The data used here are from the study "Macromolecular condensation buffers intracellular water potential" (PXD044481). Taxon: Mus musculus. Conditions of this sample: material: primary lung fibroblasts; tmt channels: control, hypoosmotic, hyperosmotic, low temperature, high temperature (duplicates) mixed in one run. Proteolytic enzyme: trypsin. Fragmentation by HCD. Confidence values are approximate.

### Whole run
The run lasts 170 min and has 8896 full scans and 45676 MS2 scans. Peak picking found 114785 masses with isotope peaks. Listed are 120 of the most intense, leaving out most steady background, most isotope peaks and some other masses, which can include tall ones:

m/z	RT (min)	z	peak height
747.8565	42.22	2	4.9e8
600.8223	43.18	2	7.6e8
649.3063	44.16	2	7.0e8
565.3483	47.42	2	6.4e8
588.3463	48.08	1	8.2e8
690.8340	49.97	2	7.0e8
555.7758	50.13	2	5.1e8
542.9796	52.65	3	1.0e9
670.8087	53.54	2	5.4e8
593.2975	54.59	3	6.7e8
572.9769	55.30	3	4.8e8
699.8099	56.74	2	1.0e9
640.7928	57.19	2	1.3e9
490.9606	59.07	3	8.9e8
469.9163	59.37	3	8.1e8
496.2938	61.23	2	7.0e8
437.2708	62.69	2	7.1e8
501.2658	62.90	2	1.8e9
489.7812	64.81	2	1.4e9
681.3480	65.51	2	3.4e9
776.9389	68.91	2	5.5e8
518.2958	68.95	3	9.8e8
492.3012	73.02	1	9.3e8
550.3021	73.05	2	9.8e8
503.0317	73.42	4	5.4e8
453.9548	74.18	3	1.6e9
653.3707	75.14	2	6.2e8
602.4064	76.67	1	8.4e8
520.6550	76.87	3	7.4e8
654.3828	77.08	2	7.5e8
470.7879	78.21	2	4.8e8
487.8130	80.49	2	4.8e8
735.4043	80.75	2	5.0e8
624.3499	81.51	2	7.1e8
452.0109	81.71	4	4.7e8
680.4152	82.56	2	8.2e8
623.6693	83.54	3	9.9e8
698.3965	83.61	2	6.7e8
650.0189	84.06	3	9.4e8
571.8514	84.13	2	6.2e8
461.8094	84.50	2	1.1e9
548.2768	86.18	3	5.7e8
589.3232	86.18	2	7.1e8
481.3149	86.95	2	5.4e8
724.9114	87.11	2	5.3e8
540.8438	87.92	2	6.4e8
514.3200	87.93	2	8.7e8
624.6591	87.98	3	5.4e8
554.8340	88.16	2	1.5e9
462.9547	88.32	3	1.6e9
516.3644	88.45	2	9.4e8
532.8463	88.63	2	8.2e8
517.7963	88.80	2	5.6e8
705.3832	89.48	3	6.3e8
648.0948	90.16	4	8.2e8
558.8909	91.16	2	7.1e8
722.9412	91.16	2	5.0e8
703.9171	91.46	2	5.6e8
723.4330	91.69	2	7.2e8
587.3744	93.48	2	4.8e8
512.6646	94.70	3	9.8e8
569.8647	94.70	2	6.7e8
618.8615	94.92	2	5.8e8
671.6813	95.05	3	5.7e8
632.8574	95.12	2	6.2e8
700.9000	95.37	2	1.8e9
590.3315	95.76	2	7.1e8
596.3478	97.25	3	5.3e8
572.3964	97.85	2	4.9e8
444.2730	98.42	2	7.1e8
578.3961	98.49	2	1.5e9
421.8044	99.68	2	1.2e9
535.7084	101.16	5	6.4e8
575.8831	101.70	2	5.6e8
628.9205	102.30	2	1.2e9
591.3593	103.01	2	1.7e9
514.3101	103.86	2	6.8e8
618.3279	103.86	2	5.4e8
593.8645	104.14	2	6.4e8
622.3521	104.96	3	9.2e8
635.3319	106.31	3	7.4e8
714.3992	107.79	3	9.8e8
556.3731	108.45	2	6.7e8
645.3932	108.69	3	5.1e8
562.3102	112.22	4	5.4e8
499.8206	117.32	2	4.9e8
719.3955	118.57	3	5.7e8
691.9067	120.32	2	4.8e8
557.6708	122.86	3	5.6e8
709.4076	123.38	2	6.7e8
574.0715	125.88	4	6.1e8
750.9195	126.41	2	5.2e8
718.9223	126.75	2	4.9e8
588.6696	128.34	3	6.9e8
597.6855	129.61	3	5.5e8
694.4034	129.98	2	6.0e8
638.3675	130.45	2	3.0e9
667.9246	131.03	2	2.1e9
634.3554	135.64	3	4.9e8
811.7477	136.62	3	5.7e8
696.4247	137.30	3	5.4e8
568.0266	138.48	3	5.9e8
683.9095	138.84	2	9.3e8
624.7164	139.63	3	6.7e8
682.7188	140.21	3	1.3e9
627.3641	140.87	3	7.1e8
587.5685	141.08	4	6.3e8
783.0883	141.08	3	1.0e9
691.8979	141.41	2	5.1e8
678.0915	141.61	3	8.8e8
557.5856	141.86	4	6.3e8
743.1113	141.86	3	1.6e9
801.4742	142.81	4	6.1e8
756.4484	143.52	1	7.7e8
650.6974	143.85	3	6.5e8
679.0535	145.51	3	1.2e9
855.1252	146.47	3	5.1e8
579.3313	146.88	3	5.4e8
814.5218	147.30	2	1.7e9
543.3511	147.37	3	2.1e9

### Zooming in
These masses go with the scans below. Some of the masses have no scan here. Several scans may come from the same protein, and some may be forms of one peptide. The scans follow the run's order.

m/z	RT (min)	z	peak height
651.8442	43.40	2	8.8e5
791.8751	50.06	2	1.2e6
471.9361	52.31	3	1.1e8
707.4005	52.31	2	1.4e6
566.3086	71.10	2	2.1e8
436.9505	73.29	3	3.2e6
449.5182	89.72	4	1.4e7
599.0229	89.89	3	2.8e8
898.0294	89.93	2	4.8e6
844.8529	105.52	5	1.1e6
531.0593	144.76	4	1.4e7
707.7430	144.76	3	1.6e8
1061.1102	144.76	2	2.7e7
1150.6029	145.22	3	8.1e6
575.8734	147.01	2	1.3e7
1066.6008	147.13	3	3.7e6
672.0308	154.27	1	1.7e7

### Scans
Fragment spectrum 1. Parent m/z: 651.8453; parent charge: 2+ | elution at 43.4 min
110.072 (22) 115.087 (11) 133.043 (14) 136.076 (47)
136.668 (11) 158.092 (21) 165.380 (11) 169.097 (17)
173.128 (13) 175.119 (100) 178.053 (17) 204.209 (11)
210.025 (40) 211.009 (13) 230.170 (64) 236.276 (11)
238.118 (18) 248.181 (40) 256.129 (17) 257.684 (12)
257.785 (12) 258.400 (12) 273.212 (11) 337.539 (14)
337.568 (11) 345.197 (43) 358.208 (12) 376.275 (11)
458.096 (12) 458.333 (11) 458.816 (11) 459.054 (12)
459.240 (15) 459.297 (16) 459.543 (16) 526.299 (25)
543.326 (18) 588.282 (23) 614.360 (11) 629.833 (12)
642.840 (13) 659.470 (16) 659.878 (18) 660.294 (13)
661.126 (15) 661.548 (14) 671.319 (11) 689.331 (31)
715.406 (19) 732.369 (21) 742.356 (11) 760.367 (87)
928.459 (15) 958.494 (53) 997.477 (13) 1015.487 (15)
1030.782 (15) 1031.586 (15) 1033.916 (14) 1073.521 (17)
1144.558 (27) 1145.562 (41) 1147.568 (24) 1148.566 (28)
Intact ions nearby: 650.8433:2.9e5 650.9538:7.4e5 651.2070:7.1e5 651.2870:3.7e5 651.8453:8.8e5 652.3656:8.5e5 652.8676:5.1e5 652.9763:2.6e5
Proposed sequence: (+229.16)-DGGQ(+0.98)TAPASIR
Match probability: 99%
From: Gelsolin (Gsn, P13020)
Peak annotations: 158.092 = y1-NH3; 175.119 = y1; 230.170 = intact tag; 238.118 = internal PAS-H2O; 256.129 = internal PAS; 345.197 = b1; 358.208 = y7(2+); 459.240 = b3; 526.299 = y5-NH3; 543.326 = y5; 588.282 = b4; 614.360 = y6; 642.840 = prec-H2O(2+); 671.319 = b5-H2O; 689.331 = b5; 715.406 = y7; 732.369 = a6; 742.356 = b6-H2O; 760.367 = b6; 928.459 = b8; 958.494 = y10; 997.477 = b9-H2O; 1015.487 = b9

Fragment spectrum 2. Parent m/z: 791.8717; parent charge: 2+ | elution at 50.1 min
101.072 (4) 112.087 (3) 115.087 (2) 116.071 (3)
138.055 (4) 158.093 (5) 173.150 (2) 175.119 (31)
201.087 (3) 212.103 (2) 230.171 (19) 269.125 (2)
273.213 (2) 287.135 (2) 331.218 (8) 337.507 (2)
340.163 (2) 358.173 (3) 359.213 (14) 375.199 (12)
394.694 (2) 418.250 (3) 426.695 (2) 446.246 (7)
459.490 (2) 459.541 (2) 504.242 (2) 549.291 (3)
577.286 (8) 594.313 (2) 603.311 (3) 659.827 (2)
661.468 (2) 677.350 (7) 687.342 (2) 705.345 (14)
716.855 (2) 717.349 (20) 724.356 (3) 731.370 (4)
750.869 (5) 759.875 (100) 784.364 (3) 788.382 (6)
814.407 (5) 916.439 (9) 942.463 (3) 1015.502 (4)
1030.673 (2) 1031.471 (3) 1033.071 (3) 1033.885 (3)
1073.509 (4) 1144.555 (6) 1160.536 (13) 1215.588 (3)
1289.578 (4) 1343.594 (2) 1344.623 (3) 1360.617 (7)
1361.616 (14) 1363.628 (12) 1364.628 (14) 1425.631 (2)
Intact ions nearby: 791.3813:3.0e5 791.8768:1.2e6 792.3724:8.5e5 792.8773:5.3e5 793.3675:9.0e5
Proposed sequence: (+229.16)-ESMQM(+15.99)QVEAER
Match probability: 99%
From: Stomatin-like protein 2, mitochondrial (Stoml2, Q99JB2)
Peak annotations: 101.072 = immonium Q; 112.087 = immonium R-NH3; 158.093 = y1-NH3; 175.119 = y1; 230.171 = intact tag; 287.135 = y2-NH3; 331.218 = a1; 358.173 = y3-NH3; 359.213 = b1; 375.199 = y3; 418.250 = a2; 446.246 = b2; 504.242 = y4; 549.291 = a3; 577.286 = b3; 603.311 = y5; 677.350 = a4; 705.345 = b4; 731.370 = y6; 759.875 = prec-CH4SO(2+); 788.382 = b5-CH4SO; 814.407 = y7-CH4SO; 916.439 = b6-CH4SO; 942.463 = y8-CH4SO; 1073.509 = y9-CH4SO; 1144.555 = b8-CH4SO; 1160.536 = y10-CH4SO; 1215.588 = b9-CH4SO

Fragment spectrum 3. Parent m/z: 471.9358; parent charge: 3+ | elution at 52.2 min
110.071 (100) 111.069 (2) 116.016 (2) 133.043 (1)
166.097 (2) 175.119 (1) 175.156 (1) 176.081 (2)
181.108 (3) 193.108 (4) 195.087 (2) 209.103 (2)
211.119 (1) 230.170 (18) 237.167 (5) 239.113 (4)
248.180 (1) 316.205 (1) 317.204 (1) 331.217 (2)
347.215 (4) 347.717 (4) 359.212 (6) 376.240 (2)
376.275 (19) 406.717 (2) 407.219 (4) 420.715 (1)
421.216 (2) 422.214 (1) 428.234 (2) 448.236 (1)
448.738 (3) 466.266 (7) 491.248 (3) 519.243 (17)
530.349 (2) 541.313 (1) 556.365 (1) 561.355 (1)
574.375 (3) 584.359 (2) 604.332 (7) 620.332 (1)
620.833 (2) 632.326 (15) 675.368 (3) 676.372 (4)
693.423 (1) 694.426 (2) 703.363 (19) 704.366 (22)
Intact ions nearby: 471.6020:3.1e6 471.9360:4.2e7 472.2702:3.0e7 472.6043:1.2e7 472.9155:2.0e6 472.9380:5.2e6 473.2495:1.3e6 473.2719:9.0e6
Proposed sequence: (+229.16)-EC(+57.02)LAHTPK(+229.16)
Match probability: 99%
From: Glutathione S-transferase omega-1 (Gsto1, O09131)
Peak annotations: 110.071 = immonium H; 133.043 = immonium C(cam); 181.108 = internal AH-CO; 209.103 = internal AH; 211.119 = internal HT-CO; 230.170 = intact tag; 237.167 = y2(2+); 239.113 = internal HT; 331.217 = a1; 347.215 = y4-H2O(2+); 359.212 = b1; 376.275 = y1; 420.715 = b5(2+); 491.248 = a2; 519.243 = b2; 556.365 = y3-H2O; 574.375 = y3; 604.332 = a3; 632.326 = b3; 675.368 = a4; 693.423 = y4-H2O; 703.363 = b4

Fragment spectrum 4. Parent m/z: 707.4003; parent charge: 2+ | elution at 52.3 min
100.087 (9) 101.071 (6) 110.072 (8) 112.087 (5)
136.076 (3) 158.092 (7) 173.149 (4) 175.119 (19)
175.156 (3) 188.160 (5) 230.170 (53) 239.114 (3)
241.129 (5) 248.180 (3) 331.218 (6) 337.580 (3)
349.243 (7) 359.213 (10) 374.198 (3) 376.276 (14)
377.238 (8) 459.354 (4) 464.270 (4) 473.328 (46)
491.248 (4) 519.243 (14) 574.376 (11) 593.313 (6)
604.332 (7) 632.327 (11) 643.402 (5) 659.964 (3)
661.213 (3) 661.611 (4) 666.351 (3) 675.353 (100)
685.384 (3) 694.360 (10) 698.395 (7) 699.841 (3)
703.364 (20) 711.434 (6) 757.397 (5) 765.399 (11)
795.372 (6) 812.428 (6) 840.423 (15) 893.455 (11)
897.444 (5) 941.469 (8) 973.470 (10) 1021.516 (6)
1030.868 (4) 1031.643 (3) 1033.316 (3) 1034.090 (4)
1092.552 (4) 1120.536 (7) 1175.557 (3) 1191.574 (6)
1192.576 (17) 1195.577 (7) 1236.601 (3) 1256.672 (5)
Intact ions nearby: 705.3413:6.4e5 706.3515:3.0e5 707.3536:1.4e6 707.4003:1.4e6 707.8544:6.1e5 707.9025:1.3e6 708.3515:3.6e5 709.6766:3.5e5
The same neutral mass as scan 3, in a different charge state and at about the same time. Shared peaks include that scan's b1, b2, b3, b4, y1 and y3.
Proposed sequence: (+229.16)-EC(+57.02)LAHTPK(+229.16)
Match probability: 99%
From: Glutathione S-transferase omega-1 (Gsto1, O09131)
Peak annotations: 110.072 = immonium H; 230.170 = intact tag; 331.218 = a1; 359.213 = b1; 376.276 = y1; 473.328 = y2; 491.248 = a2; 519.243 = b2; 574.376 = y3; 604.332 = a3; 632.327 = b3; 698.395 = prec-H2O(2+); 703.364 = b4; 711.434 = y4; 812.428 = a5; 840.423 = b5; 941.469 = b6

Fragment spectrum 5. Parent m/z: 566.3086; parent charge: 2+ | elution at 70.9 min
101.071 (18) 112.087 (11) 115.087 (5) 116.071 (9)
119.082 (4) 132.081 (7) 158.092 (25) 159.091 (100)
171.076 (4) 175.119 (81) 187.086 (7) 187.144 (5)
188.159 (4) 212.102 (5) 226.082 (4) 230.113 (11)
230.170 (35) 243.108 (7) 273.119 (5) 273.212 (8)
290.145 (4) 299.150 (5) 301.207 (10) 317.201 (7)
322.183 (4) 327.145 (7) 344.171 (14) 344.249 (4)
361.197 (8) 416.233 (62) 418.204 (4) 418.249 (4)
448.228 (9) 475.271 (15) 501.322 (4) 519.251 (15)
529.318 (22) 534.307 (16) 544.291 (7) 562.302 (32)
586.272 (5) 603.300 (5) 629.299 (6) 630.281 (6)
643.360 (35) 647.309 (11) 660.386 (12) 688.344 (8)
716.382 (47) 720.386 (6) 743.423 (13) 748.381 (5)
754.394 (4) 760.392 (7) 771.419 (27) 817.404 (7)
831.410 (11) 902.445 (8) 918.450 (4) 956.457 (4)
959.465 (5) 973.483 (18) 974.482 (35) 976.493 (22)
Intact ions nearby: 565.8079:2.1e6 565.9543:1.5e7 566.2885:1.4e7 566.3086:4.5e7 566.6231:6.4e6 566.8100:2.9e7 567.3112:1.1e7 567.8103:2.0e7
Proposed sequence: (+229.16)-ADINQWR
Match probability: 99%
From: 5'-nucleotidase (Nt5e, Q61503)
Peak annotations: 101.071 = immonium Q; 112.087 = immonium R-NH3; 158.092 = y1-NH3; 159.091 = immonium W; 175.119 = y1; 230.170 = intact tag; 243.108 = internal NQ; 273.212 = a1; 301.207 = b1; 344.171 = y2-NH3; 361.197 = y2; 416.233 = b2; 501.322 = a3; 529.318 = b3; 586.272 = y4-NH3; 603.300 = y4; 643.360 = b4; 716.382 = y5; 743.423 = a5; 754.394 = b5-NH3; 771.419 = b5; 831.410 = y6

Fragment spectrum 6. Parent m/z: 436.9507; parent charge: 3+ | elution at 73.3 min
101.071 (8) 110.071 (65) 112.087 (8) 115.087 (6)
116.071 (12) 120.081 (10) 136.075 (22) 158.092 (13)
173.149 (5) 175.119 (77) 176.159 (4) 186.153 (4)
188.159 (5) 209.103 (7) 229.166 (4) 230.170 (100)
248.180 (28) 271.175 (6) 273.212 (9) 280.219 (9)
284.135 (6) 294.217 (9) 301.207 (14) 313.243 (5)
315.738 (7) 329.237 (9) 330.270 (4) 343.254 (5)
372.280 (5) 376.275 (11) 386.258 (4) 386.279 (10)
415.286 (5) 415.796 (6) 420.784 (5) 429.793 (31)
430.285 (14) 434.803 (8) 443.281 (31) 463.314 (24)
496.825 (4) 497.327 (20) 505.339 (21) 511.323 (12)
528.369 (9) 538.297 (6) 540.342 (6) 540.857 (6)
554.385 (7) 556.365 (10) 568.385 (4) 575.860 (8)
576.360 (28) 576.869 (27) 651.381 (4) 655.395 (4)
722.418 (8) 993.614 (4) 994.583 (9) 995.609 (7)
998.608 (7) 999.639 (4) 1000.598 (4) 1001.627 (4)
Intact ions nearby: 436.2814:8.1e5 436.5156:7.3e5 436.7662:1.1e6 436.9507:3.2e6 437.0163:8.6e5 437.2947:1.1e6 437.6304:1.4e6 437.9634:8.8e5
Proposed sequence: (+229.16)-K(+229.16)AISYIR
Match probability: 99%
From: Geranylgeranyl transferase type-1 subunit beta (Pggt1b, Q8BUY9)
Peak annotations: 112.087 = immonium R-NH3; 136.075 = immonium Y; 158.092 = y1-NH3; 175.119 = y1; 230.170 = intact tag; 271.175 = y2-NH3; 294.217 = b1(2+); 386.279 = b3(2+); 420.784 = b4-H2O(2+); 429.793 = b4(2+); 511.323 = b5(2+); 538.297 = y4; 651.381 = y5; 722.418 = y6

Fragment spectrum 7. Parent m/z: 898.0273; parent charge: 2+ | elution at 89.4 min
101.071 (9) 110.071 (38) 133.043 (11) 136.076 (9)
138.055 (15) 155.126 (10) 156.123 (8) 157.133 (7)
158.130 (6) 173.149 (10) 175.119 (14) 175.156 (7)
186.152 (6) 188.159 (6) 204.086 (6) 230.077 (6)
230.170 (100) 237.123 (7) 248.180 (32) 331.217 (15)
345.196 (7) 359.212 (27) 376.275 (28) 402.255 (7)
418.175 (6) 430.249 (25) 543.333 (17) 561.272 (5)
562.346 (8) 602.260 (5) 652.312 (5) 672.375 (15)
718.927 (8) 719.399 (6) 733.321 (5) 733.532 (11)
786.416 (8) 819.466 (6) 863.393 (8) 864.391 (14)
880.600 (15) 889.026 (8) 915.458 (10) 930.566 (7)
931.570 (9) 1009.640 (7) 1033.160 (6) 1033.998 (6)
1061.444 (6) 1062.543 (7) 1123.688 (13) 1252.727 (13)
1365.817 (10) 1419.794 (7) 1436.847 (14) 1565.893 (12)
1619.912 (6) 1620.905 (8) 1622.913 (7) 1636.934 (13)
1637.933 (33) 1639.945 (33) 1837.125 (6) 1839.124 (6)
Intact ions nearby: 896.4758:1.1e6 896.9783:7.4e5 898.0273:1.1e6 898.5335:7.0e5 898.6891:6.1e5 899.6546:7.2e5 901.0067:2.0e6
Proposed sequence: (+229.16)-EALENEFK(+229.16)K(+229.16)
Match probability: 99%
From: Glutathione S-transferase omega-1 (Gsto1, O09131)
Peak annotations: 230.170 = intact tag; 331.217 = a1; 359.212 = b1; 376.275 = y1; 402.255 = a2; 430.249 = b2; 543.333 = b3; 562.346 = y5(2+); 672.375 = b4; 718.927 = y8(2+); 733.532 = y2; 786.416 = b5; 880.600 = y3; 889.026 = prec-H2O(2+); 915.458 = b6; 1009.640 = y4; 1123.688 = y5; 1252.727 = y6; 1365.817 = y7; 1419.794 = b8; 1436.847 = y8

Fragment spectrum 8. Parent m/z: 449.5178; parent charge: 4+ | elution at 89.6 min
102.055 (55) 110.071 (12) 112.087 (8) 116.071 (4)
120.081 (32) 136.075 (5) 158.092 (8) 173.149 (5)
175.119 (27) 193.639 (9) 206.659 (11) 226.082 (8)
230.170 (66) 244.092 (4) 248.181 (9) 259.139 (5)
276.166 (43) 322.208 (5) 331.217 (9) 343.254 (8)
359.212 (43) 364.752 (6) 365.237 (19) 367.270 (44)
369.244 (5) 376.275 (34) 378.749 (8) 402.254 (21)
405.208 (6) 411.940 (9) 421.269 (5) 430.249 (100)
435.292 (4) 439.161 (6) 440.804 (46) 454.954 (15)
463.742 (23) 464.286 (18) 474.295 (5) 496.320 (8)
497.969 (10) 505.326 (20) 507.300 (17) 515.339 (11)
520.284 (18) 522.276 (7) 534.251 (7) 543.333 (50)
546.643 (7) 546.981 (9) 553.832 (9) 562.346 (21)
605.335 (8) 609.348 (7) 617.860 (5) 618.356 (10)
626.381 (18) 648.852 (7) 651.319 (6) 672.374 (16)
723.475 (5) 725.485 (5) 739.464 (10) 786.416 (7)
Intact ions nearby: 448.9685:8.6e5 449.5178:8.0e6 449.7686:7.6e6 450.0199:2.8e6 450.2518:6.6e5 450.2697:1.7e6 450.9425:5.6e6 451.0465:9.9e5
The same neutral mass as scan 7, in a different charge state and at about the same time. Recurring here: that scan's b1, b2, b3, b4, b5, y1 and y5(2+).
Proposed sequence: (+229.16)-EALENEFK(+229.16)K(+229.16)
Match probability: 99%
From: Glutathione S-transferase omega-1 (Gsto1, O09131)
Peak annotations: 102.055 = immonium E; 120.081 = immonium F; 226.082 = internal EN-H2O; 230.170 = intact tag; 244.092 = internal EN; 331.217 = a1; 359.212 = b1; 367.270 = y2(2+); 376.275 = y1; 402.254 = a2; 430.249 = b2; 440.804 = y3(2+); 496.320 = y4-H2O(2+); 505.326 = y4(2+); 515.339 = a3; 543.333 = b3; 553.832 = y5-NH3(2+); 562.346 = y5(2+); 617.860 = y6-H2O(2+); 618.356 = y6-NH3(2+); 672.374 = b4; 786.416 = b5

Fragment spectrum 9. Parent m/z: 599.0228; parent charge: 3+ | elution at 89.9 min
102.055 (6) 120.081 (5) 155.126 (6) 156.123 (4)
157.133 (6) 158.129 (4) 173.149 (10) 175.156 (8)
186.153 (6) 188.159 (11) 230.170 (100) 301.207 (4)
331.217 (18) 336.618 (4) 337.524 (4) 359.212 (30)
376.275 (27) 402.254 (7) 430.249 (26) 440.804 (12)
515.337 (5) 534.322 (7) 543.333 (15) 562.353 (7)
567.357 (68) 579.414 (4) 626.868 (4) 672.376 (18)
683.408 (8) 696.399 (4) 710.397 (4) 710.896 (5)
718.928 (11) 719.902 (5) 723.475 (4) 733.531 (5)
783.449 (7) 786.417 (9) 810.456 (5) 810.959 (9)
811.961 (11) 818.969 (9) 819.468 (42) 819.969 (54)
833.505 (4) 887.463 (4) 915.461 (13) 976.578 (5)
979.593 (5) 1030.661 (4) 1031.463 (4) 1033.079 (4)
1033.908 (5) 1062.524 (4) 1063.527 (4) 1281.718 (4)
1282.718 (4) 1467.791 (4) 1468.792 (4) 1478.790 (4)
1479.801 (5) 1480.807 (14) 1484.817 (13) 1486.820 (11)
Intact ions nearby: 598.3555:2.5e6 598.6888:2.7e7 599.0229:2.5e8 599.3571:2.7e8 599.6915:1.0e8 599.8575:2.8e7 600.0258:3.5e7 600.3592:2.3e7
The same neutral mass as scan 8, at another charge and at about the same time. The peaks in common include scan 8's b1, b2, b3, b4, b5, y1 and y3(2+).
Proposed sequence: (+229.16)-EALENEFK(+229.16)K(+229.16)
Match probability: 99%
From: Glutathione S-transferase omega-1 (Gsto1, O09131)
Peak annotations: 102.055 = immonium E; 120.081 = immonium F; 230.170 = intact tag; 331.217 = a1; 359.212 = b1; 376.275 = y1; 402.254 = a2; 430.249 = b2; 440.804 = y3(2+); 515.337 = a3; 543.333 = b3; 626.868 = y6(2+); 672.376 = b4; 683.408 = y7(2+); 710.397 = b8(2+); 710.896 = b8(2+) M+1; 718.928 = y8(2+); 733.531 = y2; 786.417 = b5; 887.463 = a6; 915.461 = b6; 1062.524 = b7; 1063.527 = b7 M+1

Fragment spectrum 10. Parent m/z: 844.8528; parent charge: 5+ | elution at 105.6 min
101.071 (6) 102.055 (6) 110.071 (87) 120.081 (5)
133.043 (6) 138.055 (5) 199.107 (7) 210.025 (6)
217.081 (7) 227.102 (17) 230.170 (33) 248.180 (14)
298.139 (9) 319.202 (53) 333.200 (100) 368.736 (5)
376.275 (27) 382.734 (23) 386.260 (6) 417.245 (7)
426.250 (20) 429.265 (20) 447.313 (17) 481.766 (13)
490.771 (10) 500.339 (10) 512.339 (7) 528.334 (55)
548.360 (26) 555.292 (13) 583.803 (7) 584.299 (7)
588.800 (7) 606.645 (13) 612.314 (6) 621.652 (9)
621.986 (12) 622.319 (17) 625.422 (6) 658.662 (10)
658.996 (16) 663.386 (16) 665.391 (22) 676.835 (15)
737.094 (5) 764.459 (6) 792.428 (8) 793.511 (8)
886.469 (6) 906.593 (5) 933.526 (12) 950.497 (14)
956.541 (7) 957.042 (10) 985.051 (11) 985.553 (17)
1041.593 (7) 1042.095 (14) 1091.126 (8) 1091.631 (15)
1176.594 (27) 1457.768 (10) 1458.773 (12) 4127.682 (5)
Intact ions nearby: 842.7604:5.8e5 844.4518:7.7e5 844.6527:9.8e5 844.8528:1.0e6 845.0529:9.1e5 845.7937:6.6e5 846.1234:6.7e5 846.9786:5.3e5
Proposed sequence: (+229.16)-AQVHVSEEGGEPEAM(+15.99)LQVLGPK(+229.16)PALPEGTEDTAK(+229.16) with an M+2 precursor
Match probability: 80%
Next best: (+229.16)-AQVHVSEEGGEP(+15.99)EAMLQVLGPK(+229.16)PALPEGTEDTAK(+229.16) with an M+2 precursor [15%]
The site of the modification is ambiguous.
From: Gelsolin (Gsn, P13020)
Peak annotations (top candidate): 101.071 = immonium Q; 102.055 = immonium E; 110.071 = immonium H; 199.107 = internal EP-CO; 217.081 = internal SE; 227.102 = internal EP; 230.170 = intact tag; 298.139 = internal PEA; 333.200 = b4(2+); 376.275 = y1; 382.734 = b5(2+); 417.245 = b6-H2O(2+); 426.250 = b6(2+); 429.265 = b2; 447.313 = y2; 481.766 = b7-H2O(2+); 490.771 = b7(2+); 500.339 = a3; 512.339 = internal GPK(+229.16); 528.334 = b3; 548.360 = y3; 555.292 = b8(2+); 583.803 = b9(2+); 588.800 = y9(2+); 612.314 = b10(2+); 625.422 = internal LGPK(+229.16); 663.386 = y4; 665.391 = b4; 676.835 = b11(2+); 764.459 = b5; 792.428 = y5; 950.497 = y7; 956.541 = y14(2+); 957.042 = y14(2+) M+1; 985.051 = y15(2+); 985.553 = y15(2+) M+1; 1041.593 = y16(2+); 1042.095 = y16(2+) M+1; 1091.126 = y17(2+); 1091.631 = y17(2+) M+1; 1176.594 = y9; 1457.768 = y12; 1458.773 = y12 M+1

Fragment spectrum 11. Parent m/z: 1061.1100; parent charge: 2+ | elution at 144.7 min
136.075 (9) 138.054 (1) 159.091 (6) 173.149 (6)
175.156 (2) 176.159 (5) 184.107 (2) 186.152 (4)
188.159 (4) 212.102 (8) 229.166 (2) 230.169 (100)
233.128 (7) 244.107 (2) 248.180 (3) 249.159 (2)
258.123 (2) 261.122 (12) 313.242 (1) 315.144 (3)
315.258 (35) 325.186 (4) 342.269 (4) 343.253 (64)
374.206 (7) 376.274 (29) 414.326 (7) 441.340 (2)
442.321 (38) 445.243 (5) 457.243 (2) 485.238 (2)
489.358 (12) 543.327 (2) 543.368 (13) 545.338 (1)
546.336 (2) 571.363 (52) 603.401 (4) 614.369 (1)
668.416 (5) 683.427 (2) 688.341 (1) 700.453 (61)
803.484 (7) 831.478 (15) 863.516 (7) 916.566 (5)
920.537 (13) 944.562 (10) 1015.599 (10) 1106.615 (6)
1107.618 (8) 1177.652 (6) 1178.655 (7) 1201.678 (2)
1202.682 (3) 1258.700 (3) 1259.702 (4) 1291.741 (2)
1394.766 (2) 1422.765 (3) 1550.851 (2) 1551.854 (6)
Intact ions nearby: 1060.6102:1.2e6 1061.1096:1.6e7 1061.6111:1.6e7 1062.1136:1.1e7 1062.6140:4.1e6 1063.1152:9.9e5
Proposed sequence: (+229.16)-IVEPYIAWGYPNLK(+229.16)
Match probability: 99%
From: Large ribosomal subunit protein uL30 (Rpl7, P14148)
Peak annotations: 136.075 = immonium Y; 159.091 = immonium W; 184.107 = internal PN-CO; 212.102 = internal PN; 230.169 = intact tag; 233.128 = internal PY-CO; 244.107 = internal WG; 258.123 = internal AW; 261.122 = internal PY; 315.144 = internal AWG; 315.258 = a1; 325.186 = internal PNL; 343.253 = b1; 374.206 = internal PYI; 376.274 = y1; 414.326 = a2; 442.321 = b2; 445.243 = internal PYIA; 489.358 = y2; 543.368 = a3; 571.363 = b3; 603.401 = y3; 668.416 = b4; 683.427 = y4-NH3; 688.341 = internal PYIAWG; 700.453 = y4; 803.484 = a5; 831.478 = b5; 863.516 = y5; 916.566 = a6; 920.537 = y6; 944.562 = b6; 1015.599 = b7; 1106.615 = y7; 1107.618 = y7 M+1; 1177.652 = y8; 1178.655 = y8 M+1; 1201.678 = b8; 1258.700 = b9; 1259.702 = b9 M+1; 1550.851 = y11

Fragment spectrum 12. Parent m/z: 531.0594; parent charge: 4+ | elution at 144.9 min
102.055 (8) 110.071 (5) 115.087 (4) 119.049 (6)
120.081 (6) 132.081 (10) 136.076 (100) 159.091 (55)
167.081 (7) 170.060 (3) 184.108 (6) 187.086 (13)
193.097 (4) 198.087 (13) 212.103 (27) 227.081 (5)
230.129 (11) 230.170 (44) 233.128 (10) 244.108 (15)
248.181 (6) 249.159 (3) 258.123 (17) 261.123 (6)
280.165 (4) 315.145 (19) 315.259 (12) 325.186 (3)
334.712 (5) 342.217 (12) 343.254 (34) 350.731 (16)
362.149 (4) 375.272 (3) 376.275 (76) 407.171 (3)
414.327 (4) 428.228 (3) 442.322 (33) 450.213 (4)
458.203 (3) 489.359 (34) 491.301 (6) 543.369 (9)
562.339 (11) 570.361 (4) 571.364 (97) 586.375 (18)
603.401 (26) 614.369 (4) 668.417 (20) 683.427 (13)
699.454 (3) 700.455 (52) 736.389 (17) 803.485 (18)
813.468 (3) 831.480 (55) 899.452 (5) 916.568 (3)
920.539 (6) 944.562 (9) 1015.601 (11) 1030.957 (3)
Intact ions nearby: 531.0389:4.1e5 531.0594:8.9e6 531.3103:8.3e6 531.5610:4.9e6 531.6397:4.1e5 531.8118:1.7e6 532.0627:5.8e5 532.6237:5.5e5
Same neutral mass as scan 11, at another charge and at about the same time. Shared peaks include scan 11's b5, b6, b7, y1, y2, y3, y4 and y6.
Proposed sequence: (+229.16)-IVEPYIAWGYPNLK(+229.16)
Match probability: 99%
From: Large ribosomal subunit protein uL30 (Rpl7, P14148)
Peak annotations: 102.055 = immonium E; 136.076 = immonium Y; 159.091 = immonium W; 184.108 = internal PN-CO; 212.103 = internal PN; 230.129 = internal AW-CO; 230.170 = intact tag; 233.128 = internal PY-CO; 244.108 = internal WG; 258.123 = internal AW; 261.123 = internal PY; 315.145 = internal AWG; 315.259 = a1; 325.186 = internal PNL; 342.217 = y4-NH3(2+); 343.254 = b1; 350.731 = y4(2+); 376.275 = y1; 407.171 = internal WGY; 414.327 = a2; 428.228 = internal IAWG; 442.322 = b2; 489.359 = y2; 543.369 = a3; 571.364 = b3; 586.375 = y3-NH3; 603.401 = y3; 668.417 = b4; 683.427 = y4-NH3; 700.455 = y4; 803.485 = a5; 813.468 = b5-H2O; 831.480 = b5; 916.568 = a6; 920.539 = y6; 944.562 = b6; 1015.601 = b7

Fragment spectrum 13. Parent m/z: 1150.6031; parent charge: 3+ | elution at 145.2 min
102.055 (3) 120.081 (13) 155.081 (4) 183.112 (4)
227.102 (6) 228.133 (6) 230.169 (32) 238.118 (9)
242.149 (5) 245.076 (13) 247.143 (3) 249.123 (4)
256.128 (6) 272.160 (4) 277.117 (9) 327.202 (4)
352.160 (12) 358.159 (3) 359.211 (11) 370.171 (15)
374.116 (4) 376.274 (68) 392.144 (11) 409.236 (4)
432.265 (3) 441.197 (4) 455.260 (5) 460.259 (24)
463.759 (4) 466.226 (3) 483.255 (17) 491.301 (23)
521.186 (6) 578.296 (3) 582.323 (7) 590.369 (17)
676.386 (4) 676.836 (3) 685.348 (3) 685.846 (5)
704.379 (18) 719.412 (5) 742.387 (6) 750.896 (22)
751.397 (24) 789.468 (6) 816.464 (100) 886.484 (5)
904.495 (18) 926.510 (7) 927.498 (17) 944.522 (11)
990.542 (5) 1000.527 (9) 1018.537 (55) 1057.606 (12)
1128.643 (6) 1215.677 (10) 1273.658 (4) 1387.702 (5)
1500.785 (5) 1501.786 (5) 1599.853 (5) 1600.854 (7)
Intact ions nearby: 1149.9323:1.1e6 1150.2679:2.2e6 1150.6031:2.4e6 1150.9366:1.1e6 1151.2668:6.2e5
Proposed sequence: (+229.16)-ETPFLSNPGTNLVFEDEISALQPEVDK(+229.16) with an M+2 precursor
Match probability: 99%
From: 5'-nucleotidase (Nt5e, Q61503)
Peak annotations: 102.055 = immonium E; 120.081 = immonium F; 155.081 = internal PG; 227.102 = internal PE; 228.133 = internal NL; 230.169 = intact tag; 238.118 = internal PGT-H2O; 242.149 = internal LQ; 245.076 = internal ED; 247.143 = internal VF; 249.123 = internal FE-CO; 256.128 = internal PGT; 272.160 = internal ISA; 277.117 = internal FE; 327.202 = internal NLV; 358.159 = internal DEI; 359.211 = b1; 370.171 = internal NPGT; 374.116 = internal EDE; 376.274 = y1; 392.144 = internal FED; 432.265 = a2; 441.197 = internal PEVD; 460.259 = b2; 463.759 = y6-H2O(2+); 483.255 = internal PGTNL; 491.301 = y2; 521.186 = internal FEDE; 582.323 = internal PGTNLV; 590.369 = y3; 676.386 = a4; 704.379 = b4; 719.412 = y4; 816.464 = y5; 886.484 = b6-H2O; 904.495 = b6; 926.510 = y6-H2O; 927.498 = y6-NH3; 944.522 = y6; 990.542 = a7; 1000.527 = b7-H2O; 1018.537 = b7; 1057.606 = y7; 1128.643 = y8; 1215.677 = y9; 1273.658 = b10; 1387.702 = b11; 1500.785 = b12; 1501.786 = b12 M+1; 1599.853 = b13; 1600.854 = b13 M+1

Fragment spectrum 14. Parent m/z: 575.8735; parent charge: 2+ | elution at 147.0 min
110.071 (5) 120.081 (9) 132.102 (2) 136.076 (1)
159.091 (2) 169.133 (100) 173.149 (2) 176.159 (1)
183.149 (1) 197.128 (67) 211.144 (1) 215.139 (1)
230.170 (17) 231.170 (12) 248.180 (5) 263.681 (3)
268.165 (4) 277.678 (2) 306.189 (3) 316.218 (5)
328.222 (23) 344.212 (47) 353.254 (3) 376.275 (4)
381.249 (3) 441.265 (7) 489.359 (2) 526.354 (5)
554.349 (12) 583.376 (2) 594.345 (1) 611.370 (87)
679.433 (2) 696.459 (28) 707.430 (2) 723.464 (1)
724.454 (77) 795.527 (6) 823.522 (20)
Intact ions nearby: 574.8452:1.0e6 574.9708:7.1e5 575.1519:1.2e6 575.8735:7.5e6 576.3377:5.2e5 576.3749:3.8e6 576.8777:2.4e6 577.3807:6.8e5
Proposed sequence: (+229.16)-NPLGLVPVL
Match probability: 99%
From: Glutathione S-transferase omega-1 (Gsto1, O09131)
Peak annotations: 132.102 = y1; 169.133 = internal VP-CO; 183.149 = internal PL-CO; 197.128 = internal VP; 211.144 = internal PL; 230.170 = intact tag; 231.170 = y2; 268.165 = internal PLG; 316.218 = a1; 328.222 = y3; 344.212 = b1; 381.249 = internal PLGL; 441.265 = b2; 526.354 = a3; 554.349 = b3; 583.376 = a4; 594.345 = b4-NH3; 611.370 = b4; 696.459 = a5; 707.430 = b5-NH3; 724.454 = b5; 795.527 = a6; 823.522 = b6

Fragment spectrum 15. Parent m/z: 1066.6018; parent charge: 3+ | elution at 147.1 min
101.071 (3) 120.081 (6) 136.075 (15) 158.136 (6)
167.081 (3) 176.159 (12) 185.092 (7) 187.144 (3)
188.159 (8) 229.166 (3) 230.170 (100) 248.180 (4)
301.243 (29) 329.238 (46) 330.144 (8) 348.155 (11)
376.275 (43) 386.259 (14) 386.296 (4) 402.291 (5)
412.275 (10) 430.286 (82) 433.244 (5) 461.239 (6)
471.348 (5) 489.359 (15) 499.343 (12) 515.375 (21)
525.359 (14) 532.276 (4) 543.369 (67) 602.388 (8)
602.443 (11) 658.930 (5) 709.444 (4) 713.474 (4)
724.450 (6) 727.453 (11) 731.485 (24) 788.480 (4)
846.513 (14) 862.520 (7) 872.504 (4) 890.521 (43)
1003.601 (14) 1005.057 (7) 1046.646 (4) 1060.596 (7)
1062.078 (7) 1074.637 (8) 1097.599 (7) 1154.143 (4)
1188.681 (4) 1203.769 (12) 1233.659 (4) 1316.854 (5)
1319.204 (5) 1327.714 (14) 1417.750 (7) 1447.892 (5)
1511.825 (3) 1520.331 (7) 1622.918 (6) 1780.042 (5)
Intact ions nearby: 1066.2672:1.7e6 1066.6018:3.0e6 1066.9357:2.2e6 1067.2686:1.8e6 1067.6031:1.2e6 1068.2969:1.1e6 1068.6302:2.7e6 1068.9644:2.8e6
Proposed sequence: (+229.16)-VTLPSYLANGGDGFQMIK(+229.16)DELLK(+229.16) with an M+1 precursor
Match probability: 99%
From: 5'-nucleotidase (Nt5e, Q61503)
Peak annotations: 101.071 = immonium Q; 120.081 = immonium F; 136.075 = immonium Y; 167.081 = internal PS-H2O; 185.092 = internal PS; 230.170 = intact tag; 301.243 = a1; 329.238 = b1; 330.144 = internal PSY-H2O; 348.155 = internal PSY; 376.275 = y1; 402.291 = a2; 412.275 = b2-H2O; 430.286 = b2; 461.239 = internal LPSY; 471.348 = y2-H2O; 489.359 = y2; 515.375 = a3; 525.359 = b3-H2O; 532.276 = internal PSYLA; 543.369 = b3; 602.388 = y6(2+); 602.443 = y3; 658.930 = y7(2+); 709.444 = b5-H2O; 713.474 = y4-H2O; 724.450 = y8(2+); 727.453 = b5; 731.485 = y4; 788.480 = y9(2+); 846.513 = y5; 862.520 = a6; 872.504 = b6-H2O; 890.521 = b6; 1003.601 = b7; 1005.057 = y14(2+); 1046.646 = a8; 1060.596 = prec-NH3(3+); 1062.078 = y15(2+); 1074.637 = b8; 1097.599 = y16(2+); 1154.143 = y17(2+); 1188.681 = b9; 1203.769 = y6; 1233.659 = b19(2+); 1316.854 = y7; 1319.204 = y20-NH3(2+); 1327.714 = y20(2+); 1417.750 = b12; 1447.892 = y8; 1780.042 = y11

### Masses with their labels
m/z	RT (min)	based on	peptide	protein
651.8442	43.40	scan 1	(+229.16)-DGGQ(+0.98)TAPASIR	Gsn
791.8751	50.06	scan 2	(+229.16)-ESMQM(+15.99)QVEAER	Stoml2
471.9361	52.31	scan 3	(+229.16)-EC(+57.02)LAHTPK(+229.16)	Gsto1
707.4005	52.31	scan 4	(+229.16)-EC(+57.02)LAHTPK(+229.16)	Gsto1
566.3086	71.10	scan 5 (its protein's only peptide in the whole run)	(+229.16)-ADINQWR	Nt5e (rests on one peptide)
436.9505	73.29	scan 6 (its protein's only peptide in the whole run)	(+229.16)-K(+229.16)AISYIR	Pggt1b (rests on one peptide)
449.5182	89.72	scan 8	(+229.16)-EALENEFK(+229.16)K(+229.16)	Gsto1
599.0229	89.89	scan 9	(+229.16)-EALENEFK(+229.16)K(+229.16)	Gsto1
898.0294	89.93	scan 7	(+229.16)-EALENEFK(+229.16)K(+229.16)	Gsto1
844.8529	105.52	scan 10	(+229.16)-AQVHVSEEGGEPEAM(+15.99)LQVLGPK(+229.16)PALPEGTEDTAK(+229.16) with an M+2 precursor (site uncertain)	Gsn
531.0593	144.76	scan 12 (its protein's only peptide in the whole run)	(+229.16)-IVEPYIAWGYPNLK(+229.16)	Rpl7 (rests on one peptide)
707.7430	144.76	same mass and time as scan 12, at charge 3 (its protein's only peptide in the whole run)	(+229.16)-IVEPYIAWGYPNLK(+229.16)	Rpl7 (rests on one peptide)
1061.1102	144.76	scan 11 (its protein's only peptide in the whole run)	(+229.16)-IVEPYIAWGYPNLK(+229.16)	Rpl7 (rests on one peptide)
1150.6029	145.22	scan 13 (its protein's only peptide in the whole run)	(+229.16)-ETPFLSNPGTNLVFEDEISALQPEVDK(+229.16) with an M+2 precursor	Nt5e (rests on one peptide)
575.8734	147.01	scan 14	(+229.16)-NPLGLVPVL	Gsto1
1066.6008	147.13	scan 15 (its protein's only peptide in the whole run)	(+229.16)-VTLPSYLANGGDGFQMIK(+229.16)DELLK(+229.16) with an M+1 precursor	Nt5e (rests on one peptide)
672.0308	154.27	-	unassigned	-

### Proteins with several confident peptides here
- Scans 1 and 10: 2 peptides of Gelsolin (Gsn, P13020). These scans cover residues 254-287 and 552-562 of its 780 residues.
- Scans 3, 4, 7, 8, 9 and 14: 3 peptides of Glutathione S-transferase omega-1 (Gsto1, O09131). These scans cover residues 67-75, 144-152 and 190-197 of its 240 residues.
- Scans 5, 13 and 15: 3 peptides of 5'-nucleotidase (Nt5e, Q61503). These scans cover residues 182-208, 324-330 and 497-519 of its 576 residues.